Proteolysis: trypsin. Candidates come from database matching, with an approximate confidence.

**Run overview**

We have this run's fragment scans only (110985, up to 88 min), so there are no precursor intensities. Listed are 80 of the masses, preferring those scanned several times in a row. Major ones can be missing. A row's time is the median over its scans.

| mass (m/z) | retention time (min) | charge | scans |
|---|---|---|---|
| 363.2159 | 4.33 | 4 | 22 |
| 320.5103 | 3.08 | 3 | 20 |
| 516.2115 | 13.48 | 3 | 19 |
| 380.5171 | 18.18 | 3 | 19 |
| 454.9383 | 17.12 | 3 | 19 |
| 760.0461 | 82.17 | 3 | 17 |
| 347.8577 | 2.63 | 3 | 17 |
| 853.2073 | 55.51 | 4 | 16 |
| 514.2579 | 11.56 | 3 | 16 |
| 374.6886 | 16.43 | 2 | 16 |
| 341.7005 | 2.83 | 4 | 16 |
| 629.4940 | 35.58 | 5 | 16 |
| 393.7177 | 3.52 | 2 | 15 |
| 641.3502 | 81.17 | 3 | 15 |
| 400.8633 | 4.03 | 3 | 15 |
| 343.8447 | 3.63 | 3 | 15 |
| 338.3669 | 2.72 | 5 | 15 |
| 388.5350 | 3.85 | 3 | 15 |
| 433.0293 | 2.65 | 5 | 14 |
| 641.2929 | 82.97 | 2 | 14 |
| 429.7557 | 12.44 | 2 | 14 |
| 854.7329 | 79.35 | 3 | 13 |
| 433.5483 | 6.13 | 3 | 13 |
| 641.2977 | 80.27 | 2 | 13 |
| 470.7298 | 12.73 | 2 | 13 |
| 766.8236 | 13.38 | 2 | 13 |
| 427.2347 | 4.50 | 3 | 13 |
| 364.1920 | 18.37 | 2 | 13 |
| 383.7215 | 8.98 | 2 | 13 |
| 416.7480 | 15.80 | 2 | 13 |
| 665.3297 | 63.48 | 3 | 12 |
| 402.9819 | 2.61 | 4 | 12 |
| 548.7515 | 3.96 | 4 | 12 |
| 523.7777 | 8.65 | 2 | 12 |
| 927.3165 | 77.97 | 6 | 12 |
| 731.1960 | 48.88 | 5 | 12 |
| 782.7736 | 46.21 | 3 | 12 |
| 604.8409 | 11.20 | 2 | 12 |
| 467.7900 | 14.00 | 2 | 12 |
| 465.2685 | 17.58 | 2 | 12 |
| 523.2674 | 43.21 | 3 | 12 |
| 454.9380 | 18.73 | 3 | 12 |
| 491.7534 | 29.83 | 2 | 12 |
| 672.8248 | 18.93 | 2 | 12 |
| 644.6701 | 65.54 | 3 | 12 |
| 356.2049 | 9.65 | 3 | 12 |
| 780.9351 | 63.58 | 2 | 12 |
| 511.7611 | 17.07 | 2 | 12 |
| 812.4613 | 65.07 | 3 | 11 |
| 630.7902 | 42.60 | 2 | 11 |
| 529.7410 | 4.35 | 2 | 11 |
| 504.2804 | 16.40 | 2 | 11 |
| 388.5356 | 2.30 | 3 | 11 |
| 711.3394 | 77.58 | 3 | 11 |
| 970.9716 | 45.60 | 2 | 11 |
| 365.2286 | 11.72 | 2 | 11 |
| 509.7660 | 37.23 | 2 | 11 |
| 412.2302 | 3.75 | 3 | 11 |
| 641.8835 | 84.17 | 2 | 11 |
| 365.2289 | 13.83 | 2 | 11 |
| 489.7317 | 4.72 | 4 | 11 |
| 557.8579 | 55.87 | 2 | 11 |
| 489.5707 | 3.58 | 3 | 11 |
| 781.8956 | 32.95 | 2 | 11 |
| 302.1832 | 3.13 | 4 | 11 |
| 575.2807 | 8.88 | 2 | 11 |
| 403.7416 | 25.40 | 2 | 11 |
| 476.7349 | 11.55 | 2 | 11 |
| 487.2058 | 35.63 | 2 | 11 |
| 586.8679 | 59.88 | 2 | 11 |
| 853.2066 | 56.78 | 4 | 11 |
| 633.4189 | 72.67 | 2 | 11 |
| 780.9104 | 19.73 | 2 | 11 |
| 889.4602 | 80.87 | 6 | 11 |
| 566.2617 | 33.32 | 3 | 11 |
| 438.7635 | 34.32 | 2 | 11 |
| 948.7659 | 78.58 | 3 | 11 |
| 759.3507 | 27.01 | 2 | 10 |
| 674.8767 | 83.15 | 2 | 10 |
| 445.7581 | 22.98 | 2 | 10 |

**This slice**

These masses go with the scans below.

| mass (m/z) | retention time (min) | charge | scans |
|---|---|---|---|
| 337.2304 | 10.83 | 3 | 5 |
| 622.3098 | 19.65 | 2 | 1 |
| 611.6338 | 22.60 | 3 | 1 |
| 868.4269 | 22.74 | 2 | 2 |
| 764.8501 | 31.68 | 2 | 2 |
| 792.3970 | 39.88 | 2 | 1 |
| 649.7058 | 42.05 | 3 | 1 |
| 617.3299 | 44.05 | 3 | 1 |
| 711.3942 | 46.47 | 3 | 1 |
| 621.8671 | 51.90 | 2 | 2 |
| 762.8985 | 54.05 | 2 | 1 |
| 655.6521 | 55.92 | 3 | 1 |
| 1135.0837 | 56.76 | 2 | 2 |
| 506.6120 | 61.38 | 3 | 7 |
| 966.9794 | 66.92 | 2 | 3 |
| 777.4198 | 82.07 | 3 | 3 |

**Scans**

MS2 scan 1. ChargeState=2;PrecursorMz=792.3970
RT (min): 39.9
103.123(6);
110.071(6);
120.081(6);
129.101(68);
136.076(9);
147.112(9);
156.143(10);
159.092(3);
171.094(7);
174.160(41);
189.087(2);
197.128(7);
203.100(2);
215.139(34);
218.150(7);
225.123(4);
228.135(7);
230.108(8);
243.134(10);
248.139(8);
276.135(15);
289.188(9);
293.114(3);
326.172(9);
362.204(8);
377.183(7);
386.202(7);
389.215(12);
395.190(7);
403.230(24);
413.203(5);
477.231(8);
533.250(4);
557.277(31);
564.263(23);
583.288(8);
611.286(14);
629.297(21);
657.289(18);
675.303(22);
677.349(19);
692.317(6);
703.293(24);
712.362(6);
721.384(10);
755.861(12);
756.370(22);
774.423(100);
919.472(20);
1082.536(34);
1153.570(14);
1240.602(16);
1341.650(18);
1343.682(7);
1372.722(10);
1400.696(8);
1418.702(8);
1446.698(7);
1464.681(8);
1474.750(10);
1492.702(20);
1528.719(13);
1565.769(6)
Fragment assignments: 147.112 = y1 +K; 362.204 = y3 +SQ; 477.231 = y4 +D; 564.263 = y5 +S; 677.349 = y6 +L; 919.472 = y8 +EI; 1082.536 = y9 +Y; 1153.570 = y10 +A; 1240.602 = y11 +S; 1341.650 = y12 +T; 243.134 = b2 +EI; 129.101 = y1-H2O; 533.250 = y9-NH3 2+; 225.123 = b2-H2O; 326.172 = b3-H2O; 413.203 = b4-H2O; 215.139 = a2; 136.076 = Imm-Y
ID: EITSAYEILSDSQK (prob. 0.99)

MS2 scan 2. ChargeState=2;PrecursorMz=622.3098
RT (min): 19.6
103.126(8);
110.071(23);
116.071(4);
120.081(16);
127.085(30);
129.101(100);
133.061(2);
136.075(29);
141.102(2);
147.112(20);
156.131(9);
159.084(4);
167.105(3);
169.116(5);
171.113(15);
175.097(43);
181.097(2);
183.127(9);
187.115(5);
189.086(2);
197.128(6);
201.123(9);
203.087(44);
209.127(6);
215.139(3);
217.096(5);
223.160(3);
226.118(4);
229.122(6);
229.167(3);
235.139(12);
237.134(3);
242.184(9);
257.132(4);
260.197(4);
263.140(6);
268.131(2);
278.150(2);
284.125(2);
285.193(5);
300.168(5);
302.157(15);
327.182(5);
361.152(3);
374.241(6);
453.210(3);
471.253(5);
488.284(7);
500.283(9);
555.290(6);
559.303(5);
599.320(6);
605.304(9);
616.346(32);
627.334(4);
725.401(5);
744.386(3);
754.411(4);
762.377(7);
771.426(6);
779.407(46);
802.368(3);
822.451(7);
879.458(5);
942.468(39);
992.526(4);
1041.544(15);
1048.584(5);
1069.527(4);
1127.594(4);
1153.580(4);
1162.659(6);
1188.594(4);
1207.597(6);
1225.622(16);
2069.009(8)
Fragment assignments: 147.112 = y1 +K; 260.197 = y2 +L; 374.241 = y3 +N; 488.284 = y4 +N; 616.346 = y6 +GA; 779.407 = y7 +Y; 942.468 = y8 +Y; 1041.544 = y9 +V; 203.087 = b2 +AM; 302.157 = b3 +V; 129.101 = y1-H2O; 471.253 = y4-NH3; 599.320 = y6-NH3; 762.377 = y7-NH3; 136.075 = Imm-Y
ID: AMVYYGANNLK (prob. 0.99)

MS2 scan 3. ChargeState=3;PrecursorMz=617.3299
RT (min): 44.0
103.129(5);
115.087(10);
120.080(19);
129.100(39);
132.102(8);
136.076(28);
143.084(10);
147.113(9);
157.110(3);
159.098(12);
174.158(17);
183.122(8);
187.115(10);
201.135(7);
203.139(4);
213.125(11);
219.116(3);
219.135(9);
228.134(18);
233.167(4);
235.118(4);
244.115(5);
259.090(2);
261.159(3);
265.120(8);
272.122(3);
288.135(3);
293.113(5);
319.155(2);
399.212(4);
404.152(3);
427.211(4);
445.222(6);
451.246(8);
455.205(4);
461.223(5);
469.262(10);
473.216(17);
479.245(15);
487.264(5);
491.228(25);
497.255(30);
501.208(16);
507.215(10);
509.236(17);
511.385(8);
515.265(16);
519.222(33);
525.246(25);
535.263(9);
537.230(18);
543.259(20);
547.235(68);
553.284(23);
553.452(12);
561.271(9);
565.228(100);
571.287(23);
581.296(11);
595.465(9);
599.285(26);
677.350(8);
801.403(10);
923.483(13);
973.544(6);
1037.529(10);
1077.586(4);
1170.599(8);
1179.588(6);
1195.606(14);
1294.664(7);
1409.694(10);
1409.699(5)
Fragment assignments: 147.113 = y1 +K; 677.350 = y6; 923.483 = y8 +FV; 1037.529 = y9 +N; 1195.606 = y11 +GT; 1294.664 = y12 +V; 1409.694 = y13 +D; 228.134 = b3 +GAV; 561.271 = y10-NH3 2+; 120.080 = Imm-F
ID: GAVVIDVGTNFVEDASKK at M+1 (prob. 0.90)

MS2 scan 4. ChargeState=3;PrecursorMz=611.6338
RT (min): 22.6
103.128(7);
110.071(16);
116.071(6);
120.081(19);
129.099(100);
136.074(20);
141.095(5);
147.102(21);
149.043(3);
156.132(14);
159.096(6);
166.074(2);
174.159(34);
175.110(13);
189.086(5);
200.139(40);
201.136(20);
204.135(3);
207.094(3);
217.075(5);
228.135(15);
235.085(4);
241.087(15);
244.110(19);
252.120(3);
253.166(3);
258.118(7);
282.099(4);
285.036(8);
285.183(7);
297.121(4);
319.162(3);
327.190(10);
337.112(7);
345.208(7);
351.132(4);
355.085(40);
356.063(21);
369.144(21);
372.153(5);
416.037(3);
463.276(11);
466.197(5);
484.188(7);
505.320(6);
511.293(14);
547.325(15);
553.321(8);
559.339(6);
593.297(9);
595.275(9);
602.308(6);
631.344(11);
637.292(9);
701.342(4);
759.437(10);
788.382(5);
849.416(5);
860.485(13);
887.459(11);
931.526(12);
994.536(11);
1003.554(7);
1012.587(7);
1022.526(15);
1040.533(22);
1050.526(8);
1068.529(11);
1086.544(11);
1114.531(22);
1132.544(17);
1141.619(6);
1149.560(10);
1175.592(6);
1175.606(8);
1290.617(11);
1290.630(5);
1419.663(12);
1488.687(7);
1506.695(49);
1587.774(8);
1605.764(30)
Fragment assignments: 631.344 = y5; 759.437 = y6 +K; 860.485 = y7 +T; 931.526 = y8 +A; 1175.592 = y10 +DE; 1290.617 = y11 +D; 1419.663 = y12 +E; 1506.695 = y13 +S; 1605.764 = y14 +V; 228.135 = b2 +NL; 1488.687 = y13-H2O; 200.139 = a2
ID: NLVSEDDEATKEIVDR (prob. 0.99)

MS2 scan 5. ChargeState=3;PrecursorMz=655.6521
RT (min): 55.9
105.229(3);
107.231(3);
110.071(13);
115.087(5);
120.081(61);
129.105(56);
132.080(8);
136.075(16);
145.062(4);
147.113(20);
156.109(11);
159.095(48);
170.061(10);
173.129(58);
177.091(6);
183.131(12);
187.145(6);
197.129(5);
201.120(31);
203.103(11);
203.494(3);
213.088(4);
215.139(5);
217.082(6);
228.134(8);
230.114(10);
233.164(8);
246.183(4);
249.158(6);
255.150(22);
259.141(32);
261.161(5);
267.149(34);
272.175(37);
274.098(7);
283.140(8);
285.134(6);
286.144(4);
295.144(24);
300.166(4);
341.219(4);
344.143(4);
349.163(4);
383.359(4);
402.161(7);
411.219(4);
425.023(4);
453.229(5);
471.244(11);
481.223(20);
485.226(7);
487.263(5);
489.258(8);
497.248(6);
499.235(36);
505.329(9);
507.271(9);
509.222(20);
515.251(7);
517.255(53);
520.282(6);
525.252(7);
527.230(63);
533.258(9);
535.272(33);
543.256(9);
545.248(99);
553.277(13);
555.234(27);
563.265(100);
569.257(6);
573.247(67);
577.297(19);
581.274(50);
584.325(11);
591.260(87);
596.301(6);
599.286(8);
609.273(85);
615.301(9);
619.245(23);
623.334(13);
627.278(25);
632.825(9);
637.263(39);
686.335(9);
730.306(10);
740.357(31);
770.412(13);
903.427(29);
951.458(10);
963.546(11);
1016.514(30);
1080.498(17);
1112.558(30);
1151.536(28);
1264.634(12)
Fragment assignments: 147.113 = y1 +K; 246.183 = y2 +V; 951.458 = y7; 1080.498 = y8 +E; 1151.536 = y9 +A; 1264.634 = y10 +L; 632.825 = y10 2+; 300.166 = b2 +WL; 730.306 = b12-H2O 2+; 272.175 = a2; 110.071 = Imm-H; 136.075 = Imm-Y; 159.095 = Imm-W
ID: WLSGEQLAEM[Oxidation]YH[Oxidation]ELVK (prob. 0.35)

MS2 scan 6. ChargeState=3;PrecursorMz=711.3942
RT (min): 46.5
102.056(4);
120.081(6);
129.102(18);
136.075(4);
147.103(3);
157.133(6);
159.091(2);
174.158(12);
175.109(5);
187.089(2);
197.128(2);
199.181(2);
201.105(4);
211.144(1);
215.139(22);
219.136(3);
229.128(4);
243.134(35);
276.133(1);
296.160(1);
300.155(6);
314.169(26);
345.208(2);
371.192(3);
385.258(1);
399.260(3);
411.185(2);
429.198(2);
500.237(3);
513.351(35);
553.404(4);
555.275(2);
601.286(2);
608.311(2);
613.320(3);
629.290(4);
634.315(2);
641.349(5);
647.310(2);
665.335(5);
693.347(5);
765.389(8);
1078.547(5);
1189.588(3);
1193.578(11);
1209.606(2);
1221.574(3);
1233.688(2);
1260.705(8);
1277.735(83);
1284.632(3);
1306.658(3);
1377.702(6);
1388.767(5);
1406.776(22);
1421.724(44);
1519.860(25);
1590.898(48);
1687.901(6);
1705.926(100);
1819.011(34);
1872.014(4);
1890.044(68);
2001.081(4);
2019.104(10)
Fragment assignments: 385.258 = y3 +PLR; 513.351 = y4 +K; 1277.735 = y11; 1406.776 = y12 +E; 1519.860 = y13 +I; 1590.898 = y14 +A; 1705.926 = y15 +D; 1819.011 = y16 +I; 1890.044 = y17 +A; 2019.104 = y18 +E; 243.134 = b2 +LE; 314.169 = b3 +A; 613.320 = b6 +IDA; 1260.705 = y11-NH3; 1388.767 = y12-H2O; 1687.901 = y15-H2O; 2001.081 = y18-H2O; 296.160 = b3-H2O; 215.139 = a2; 211.144 = int PL; 300.155 = int AID; 371.192 = int AIDA; 429.198 = int EAID; 102.056 = Imm-E
ID: LEAIDAIEPPTRPTDKPLR (prob. 0.99)

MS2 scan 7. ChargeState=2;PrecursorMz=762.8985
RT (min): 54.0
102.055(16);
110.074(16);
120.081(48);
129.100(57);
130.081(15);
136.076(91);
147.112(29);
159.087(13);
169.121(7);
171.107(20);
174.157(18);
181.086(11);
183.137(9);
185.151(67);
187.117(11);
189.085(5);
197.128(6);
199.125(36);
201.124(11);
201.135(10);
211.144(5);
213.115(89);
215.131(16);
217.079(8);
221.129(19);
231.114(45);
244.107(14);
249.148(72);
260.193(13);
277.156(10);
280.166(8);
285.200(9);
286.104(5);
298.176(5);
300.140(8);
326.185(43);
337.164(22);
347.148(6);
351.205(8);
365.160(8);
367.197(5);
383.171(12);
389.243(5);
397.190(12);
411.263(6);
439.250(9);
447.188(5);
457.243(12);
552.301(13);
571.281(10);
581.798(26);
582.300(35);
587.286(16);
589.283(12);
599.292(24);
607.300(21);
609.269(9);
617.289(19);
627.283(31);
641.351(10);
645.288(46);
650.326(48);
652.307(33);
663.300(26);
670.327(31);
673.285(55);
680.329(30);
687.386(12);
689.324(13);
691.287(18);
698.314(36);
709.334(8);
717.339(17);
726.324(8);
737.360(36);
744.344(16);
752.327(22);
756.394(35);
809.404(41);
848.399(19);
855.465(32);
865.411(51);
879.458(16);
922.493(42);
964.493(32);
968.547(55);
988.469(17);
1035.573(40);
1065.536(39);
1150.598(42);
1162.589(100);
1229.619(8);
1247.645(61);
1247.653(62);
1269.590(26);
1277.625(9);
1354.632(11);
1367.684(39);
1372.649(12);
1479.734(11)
Fragment assignments: 147.112 = y1 +K; 260.193 = y2 +I; 389.243 = y3 +E; 552.301 = y4 +Y; 809.404 = y6 +EQ; 922.493 = y7 +L; 1035.573 = y8 +L; 1150.598 = y9 +D; 1247.653 = y10 +P; 277.156 = b2 +LY; 1229.619 = y10-H2O; 102.055 = Imm-E; 136.076 = Imm-Y
ID: LYPDLLEQYEIK at M+1 (prob. 0.90)

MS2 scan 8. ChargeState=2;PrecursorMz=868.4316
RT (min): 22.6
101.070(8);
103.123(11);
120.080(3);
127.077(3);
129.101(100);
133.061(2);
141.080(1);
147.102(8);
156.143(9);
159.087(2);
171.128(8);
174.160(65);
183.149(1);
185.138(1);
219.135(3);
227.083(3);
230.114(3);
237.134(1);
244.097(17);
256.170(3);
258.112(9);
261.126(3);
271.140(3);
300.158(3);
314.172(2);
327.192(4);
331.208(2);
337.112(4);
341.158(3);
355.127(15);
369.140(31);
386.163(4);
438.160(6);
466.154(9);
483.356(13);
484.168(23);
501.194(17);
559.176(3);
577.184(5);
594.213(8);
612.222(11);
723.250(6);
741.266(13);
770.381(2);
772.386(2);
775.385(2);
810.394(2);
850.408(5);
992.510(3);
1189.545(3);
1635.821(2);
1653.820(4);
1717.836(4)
Fragment assignments: no ion series assigned
ID: unknown

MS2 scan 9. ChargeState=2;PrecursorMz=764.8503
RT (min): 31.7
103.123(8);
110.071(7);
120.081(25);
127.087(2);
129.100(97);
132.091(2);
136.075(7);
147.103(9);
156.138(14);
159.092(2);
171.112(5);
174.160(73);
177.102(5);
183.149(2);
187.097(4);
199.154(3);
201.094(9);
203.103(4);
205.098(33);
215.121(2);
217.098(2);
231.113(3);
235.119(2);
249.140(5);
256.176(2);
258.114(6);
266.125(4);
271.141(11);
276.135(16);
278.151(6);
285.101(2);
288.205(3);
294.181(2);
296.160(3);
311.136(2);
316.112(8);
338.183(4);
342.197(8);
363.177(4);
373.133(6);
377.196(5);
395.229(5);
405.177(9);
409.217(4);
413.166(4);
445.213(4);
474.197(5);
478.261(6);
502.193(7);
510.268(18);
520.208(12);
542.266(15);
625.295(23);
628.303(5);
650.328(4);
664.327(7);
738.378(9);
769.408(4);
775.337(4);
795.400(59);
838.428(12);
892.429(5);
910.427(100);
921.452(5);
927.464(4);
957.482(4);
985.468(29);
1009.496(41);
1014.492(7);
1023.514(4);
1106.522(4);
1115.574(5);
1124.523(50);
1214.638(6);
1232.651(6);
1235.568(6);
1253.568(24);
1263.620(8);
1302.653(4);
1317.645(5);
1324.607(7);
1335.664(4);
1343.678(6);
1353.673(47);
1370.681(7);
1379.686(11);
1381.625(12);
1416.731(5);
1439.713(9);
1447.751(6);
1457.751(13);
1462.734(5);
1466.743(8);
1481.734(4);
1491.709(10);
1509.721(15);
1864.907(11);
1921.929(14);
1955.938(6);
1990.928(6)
Fragment assignments: 338.183 = y2 +YR; 409.217 = y3 +A; 510.268 = y4 +T; 625.295 = y5 +D; 738.378 = y6 +I; 795.400 = y7 +G; 910.427 = y8 +D; 1009.496 = y9 +V; 1124.523 = y10 +D; 1253.568 = y11 +E; 1324.607 = y12 +A; 1381.625 = y13 +G; 205.098 = b2 +FG; 276.135 = b3 +A; 405.177 = b4 +E; 520.208 = b5 +D; 1106.522 = y10-H2O; 502.193 = b5-H2O; 177.102 = a2; 171.112 = int GI; 316.112 = int AED; 373.133 = int GAED; 120.081 = Imm-F; 136.075 = Imm-Y
ID: FGAEDVDGIDTAYR (prob. 0.99)

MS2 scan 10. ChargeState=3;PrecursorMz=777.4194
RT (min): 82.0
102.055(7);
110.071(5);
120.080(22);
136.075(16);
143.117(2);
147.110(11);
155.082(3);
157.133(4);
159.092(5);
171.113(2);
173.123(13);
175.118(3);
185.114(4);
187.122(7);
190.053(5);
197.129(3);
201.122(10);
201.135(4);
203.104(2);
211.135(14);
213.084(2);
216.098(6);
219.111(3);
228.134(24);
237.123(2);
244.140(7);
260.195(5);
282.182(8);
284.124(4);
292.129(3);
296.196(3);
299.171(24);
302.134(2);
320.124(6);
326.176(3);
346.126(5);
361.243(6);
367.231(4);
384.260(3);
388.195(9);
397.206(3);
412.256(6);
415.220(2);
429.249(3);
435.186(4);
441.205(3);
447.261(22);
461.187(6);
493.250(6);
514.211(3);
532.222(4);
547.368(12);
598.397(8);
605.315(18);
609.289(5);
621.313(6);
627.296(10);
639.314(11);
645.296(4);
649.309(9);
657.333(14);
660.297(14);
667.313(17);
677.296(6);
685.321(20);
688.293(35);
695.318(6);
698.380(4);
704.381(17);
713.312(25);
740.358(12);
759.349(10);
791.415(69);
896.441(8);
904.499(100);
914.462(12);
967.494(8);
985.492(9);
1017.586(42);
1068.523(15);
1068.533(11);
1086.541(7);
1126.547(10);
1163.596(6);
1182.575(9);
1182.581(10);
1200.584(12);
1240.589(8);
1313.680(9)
Fragment assignments: 147.110 = y1 +K; 260.195 = y2 +I; 361.243 = y3 +T; 605.315 = y5 +DE; 704.381 = y6 +V; 791.415 = y7 +S; 904.499 = y8 +L; 1017.586 = y9 +I; 228.134 = b2 +IN; 299.171 = b3 +A; 412.256 = b4 +L; 914.462 = b9; 985.492 = b10 +A; 1086.541 = b11 +T; 1200.584 = b12 +N; 1313.680 = b13 +L; 896.441 = b9-H2O; 967.494 = b10-H2O; 1068.533 = b11-H2O; 1182.575 = b12-H2O; 384.260 = a4; 201.122 = int LS; 216.098 = int TN; 284.124 = int ATE-H2O; 302.134 = int ATE; 346.126 = int DET; 415.220 = int LSVD; 102.055 = Imm-E
ID: INALNSATEATNLILSVDETIK (prob. 0.99)

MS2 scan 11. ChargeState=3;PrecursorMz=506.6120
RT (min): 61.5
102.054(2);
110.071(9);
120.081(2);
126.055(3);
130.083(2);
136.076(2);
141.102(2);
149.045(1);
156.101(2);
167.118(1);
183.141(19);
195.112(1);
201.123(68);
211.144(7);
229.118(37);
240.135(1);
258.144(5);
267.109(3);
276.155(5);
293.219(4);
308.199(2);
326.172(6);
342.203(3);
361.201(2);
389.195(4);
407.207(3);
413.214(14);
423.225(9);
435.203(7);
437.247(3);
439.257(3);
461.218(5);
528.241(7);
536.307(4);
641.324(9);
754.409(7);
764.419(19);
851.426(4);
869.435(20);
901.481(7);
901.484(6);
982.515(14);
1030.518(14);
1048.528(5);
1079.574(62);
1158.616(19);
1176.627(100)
Fragment assignments: 276.155 = y2 +EK; 413.214 = y3 +H; 528.241 = y4 +D; 641.324 = y5 +L; 754.409 = y6 +I; 869.435 = y7 +D; 982.515 = y8 +L; 1079.574 = y9 +P; 1176.627 = y10 +P; 229.118 = b2 +DL; 342.203 = b3 +I; 439.257 = b4 +P; 536.307 = b5 +P; 764.419 = b7 +LD; 258.144 = y2-H2O; 851.426 = y7-H2O; 1158.616 = y10-H2O; 201.123 = a2; 167.118 = int PP-CO; 195.112 = int PP; 211.144 = int IP; 267.109 = int HE; 308.199 = int IPP; 326.172 = int PLD; 423.225 = int PPLD; 102.054 = Imm-E; 110.071 = Imm-H
ID: DLIPPLDILDHEK (prob. 0.99)

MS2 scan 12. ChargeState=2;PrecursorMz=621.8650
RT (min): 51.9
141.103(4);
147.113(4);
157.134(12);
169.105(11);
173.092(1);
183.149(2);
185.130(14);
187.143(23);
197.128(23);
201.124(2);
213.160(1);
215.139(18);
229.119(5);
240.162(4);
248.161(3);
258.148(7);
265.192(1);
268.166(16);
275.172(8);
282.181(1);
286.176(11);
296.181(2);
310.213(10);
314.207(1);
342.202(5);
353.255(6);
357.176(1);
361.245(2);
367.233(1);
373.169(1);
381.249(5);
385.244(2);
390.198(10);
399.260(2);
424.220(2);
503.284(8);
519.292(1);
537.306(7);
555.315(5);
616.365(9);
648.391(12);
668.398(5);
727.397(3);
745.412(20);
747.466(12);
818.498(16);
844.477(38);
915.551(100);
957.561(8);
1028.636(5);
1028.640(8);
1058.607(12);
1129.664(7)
Fragment assignments: 147.113 = y1 +K; 275.172 = y2 +Q; 390.198 = y3 +D; 503.284 = y4 +I; 616.365 = y5 +I; 745.412 = y6 +E; 844.477 = y7 +V; 957.561 = y8 +I; 1058.607 = y9 +T; 185.130 = b2 +LA; 286.176 = b3 +T; 399.260 = b4 +I; 258.148 = y2-NH3; 373.169 = y3-NH3; 727.397 = y6-H2O; 268.166 = b3-H2O; 381.249 = b4-H2O; 157.134 = a2; 314.207 = int TIV; 342.202 = int IVE; 357.176 = int IDQ; 385.244 = int ATIV
ID: LATIVEIIDQK (prob. 0.90)

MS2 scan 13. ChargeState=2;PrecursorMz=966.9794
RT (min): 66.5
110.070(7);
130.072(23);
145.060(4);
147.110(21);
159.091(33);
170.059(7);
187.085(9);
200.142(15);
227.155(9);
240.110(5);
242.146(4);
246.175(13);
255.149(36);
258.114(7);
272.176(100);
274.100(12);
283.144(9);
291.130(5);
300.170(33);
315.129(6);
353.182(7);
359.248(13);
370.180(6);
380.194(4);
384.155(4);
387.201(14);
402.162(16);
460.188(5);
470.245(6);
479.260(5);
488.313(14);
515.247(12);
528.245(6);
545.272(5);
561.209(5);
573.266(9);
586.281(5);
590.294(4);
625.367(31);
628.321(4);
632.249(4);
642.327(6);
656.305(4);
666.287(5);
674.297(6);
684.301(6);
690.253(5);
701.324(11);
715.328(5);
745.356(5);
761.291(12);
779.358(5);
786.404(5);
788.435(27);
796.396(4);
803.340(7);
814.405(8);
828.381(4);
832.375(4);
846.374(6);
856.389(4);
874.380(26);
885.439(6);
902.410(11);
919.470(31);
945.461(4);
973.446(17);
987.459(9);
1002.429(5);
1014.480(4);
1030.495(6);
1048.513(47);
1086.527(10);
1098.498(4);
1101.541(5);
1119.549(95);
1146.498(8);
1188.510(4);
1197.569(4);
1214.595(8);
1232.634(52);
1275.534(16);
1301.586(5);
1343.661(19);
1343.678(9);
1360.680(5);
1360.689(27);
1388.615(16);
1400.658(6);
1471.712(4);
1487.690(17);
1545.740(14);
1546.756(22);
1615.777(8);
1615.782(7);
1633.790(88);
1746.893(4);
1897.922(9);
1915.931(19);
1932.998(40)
Fragment assignments: 147.110 = y1 +K; 488.313 = y4 +ELV; 625.367 = y5 +H; 788.435 = y6 +Y; 919.470 = y7 +M; 1048.513 = y8 +E; 1119.549 = y9 +A; 1232.634 = y10 +L; 1360.689 = y11 +Q; 1546.756 = y13 +GE; 1633.790 = y14 +S; 300.170 = b2 +WL; 387.201 = b3 +S; 573.266 = b5 +GE; 701.324 = b6 +Q; 814.405 = b7 +L; 885.439 = b8 +A; 1014.480 = b9 +E; 1030.495 = y8-H2O; 1101.541 = y9-H2O; 1343.661 = y11-NH3; 1471.712 = y12-H2O; 1615.777 = y14-H2O; 684.301 = b6-NH3; 796.396 = b7-H2O; 272.176 = a2; 545.272 = a5; 145.060 = int SG; 315.129 = int GEQ; 380.194 = int HEL; 402.162 = int SGEQ; 479.260 = int HELV; 561.209 = int EMYH; 110.070 = Imm-H; 159.091 = Imm-W
ID: WLSGEQLAEMYHELVK (prob. 0.99)

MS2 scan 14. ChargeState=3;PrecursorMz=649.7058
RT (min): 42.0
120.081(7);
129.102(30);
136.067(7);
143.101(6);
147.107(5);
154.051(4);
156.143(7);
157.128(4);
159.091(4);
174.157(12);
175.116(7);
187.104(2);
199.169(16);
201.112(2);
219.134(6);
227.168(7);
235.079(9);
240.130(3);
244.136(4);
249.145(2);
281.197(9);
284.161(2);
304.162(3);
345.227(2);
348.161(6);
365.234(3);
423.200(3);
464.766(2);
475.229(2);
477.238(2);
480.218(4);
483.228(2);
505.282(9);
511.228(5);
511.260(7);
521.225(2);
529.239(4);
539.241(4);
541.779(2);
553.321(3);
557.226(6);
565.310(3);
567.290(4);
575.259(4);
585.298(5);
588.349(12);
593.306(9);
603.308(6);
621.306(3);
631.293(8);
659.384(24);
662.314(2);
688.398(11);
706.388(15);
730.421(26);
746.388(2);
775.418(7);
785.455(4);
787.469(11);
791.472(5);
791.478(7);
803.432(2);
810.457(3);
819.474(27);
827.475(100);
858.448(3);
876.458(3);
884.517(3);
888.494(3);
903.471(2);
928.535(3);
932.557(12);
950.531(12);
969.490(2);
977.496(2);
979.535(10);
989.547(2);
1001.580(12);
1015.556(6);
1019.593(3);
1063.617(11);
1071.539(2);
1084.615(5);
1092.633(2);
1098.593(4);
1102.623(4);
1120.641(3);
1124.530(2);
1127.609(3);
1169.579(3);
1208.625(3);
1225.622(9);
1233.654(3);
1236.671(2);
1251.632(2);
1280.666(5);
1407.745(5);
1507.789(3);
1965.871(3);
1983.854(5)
Fragment assignments: 175.116 = y1 +R; 588.349 = y5; 659.384 = y6 +A; 730.421 = y7 +A; 827.475 = y8 +P; 464.766 = y9 2+ +T; 1015.556 = y10 +S; 706.388 = b7; 819.474 = b8 +I; 932.557 = b9 +L; 1019.593 = b10 +S; 1120.641 = b11 +T; 810.457 = y8-NH3; 1001.580 = b10-H2O; 1102.623 = b11-H2O; 791.478 = a8; 423.200 = int IGHN[Deamidated]
ID: LIIGHN[Deamidated]GILSTPAASNVIR (prob. 0.75)

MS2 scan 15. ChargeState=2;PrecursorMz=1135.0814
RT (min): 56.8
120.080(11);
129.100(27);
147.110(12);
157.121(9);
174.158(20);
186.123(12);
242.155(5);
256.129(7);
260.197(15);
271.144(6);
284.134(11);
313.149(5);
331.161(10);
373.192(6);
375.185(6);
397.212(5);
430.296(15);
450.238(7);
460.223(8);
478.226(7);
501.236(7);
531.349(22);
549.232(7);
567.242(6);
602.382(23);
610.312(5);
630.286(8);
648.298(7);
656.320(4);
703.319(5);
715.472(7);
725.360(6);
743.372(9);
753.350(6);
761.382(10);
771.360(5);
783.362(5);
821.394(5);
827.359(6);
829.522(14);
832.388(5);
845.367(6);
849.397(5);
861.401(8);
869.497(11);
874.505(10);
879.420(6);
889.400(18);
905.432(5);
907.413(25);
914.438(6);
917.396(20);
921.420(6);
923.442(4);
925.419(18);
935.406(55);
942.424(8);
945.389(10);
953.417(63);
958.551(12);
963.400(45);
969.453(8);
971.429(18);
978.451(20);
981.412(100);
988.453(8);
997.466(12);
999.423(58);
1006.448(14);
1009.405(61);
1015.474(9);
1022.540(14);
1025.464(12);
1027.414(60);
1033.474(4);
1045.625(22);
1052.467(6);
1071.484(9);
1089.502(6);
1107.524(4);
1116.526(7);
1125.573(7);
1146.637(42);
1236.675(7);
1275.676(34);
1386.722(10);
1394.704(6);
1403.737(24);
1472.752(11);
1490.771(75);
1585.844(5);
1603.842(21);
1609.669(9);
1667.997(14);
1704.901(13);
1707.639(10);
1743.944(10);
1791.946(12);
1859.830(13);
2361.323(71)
Fragment assignments: 260.197 = y2 +LK; 430.296 = y4 +GI; 531.349 = y5 +T; 602.382 = y6 +A; 715.472 = y7 +L; 829.522 = y8 +N; 958.551 = y9 +E; 1146.637 = y11 +TS; 1275.676 = y12 +E; 1403.737 = y13 +Q; 1490.771 = y14 +S; 1603.842 = y15 +L; 1704.901 = y16 +T; 1791.946 = y17 +S; 331.161 = b4; 478.226 = b5 +F; 1386.722 = y13-NH3; 1472.752 = y14-H2O; 1585.844 = y15-H2O; 256.129 = b3-H2O; 313.149 = b4-H2O; 460.223 = b5-H2O; 648.298 = b7-H2O; 761.382 = b8-H2O; 450.238 = a5; 120.080 = Imm-F
ID: SSVGFSTLSQETSENLATGILK (prob. 0.99)

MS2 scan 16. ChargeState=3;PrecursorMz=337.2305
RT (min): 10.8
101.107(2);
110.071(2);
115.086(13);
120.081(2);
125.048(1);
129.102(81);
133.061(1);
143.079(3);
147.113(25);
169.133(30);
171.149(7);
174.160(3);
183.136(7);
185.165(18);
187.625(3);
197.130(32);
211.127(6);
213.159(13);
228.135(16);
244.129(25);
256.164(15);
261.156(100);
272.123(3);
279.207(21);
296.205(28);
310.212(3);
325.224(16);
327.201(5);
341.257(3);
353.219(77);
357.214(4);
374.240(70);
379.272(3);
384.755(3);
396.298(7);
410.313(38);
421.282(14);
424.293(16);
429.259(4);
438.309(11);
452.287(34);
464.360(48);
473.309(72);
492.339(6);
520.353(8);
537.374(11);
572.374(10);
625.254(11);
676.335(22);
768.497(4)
Fragment assignments: 147.113 = y1 +K; 261.156 = y2 +N; 374.240 = y3 +I; 187.625 = y3 2+; 473.309 = y4 +V; 572.374 = y5 +V; 768.497 = y7 +PV; 384.755 = y7 2+; 438.309 = b4; 537.374 = b5 +V; 129.102 = y1-H2O; 244.129 = y2-NH3; 357.214 = y3-NH3; 421.282 = b4-NH3; 520.353 = b5-NH3; 310.212 = b6-NH3 2+; 410.313 = a4; 325.224 = int KPV; 327.201 = int VIN; 424.293 = int KPVV; 101.107 = Imm-K
ID: IKPVVVINK (prob. 0.99)

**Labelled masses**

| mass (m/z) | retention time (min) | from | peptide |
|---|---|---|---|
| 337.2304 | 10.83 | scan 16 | IKPVVVINK |
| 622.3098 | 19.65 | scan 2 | AMVYYGANNLK |
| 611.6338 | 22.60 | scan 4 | NLVSEDDEATKEIVDR |
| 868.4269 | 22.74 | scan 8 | no label |
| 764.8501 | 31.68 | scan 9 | FGAEDVDGIDTAYR |
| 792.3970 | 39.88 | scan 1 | EITSAYEILSDSQK |
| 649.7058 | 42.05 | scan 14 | LIIGHN[Deamidated]GILSTPAASNVIR (uncertain) |
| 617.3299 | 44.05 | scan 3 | GAVVIDVGTNFVEDASKK at M+1 |
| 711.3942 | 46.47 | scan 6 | LEAIDAIEPPTRPTDKPLR |
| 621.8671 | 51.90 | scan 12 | LATIVEIIDQK |
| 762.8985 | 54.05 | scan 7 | LYPDLLEQYEIK at M+1 |
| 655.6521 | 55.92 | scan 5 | WLSGEQLAEM[Oxidation]YH[Oxidation]ELVK (only a guess) |
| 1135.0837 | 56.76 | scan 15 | SSVGFSTLSQETSENLATGILK |
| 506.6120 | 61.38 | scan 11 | DLIPPLDILDHEK |
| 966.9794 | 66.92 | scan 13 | WLSGEQLAEMYHELVK |
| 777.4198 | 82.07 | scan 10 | INALNSATEATNLILSVDETIK |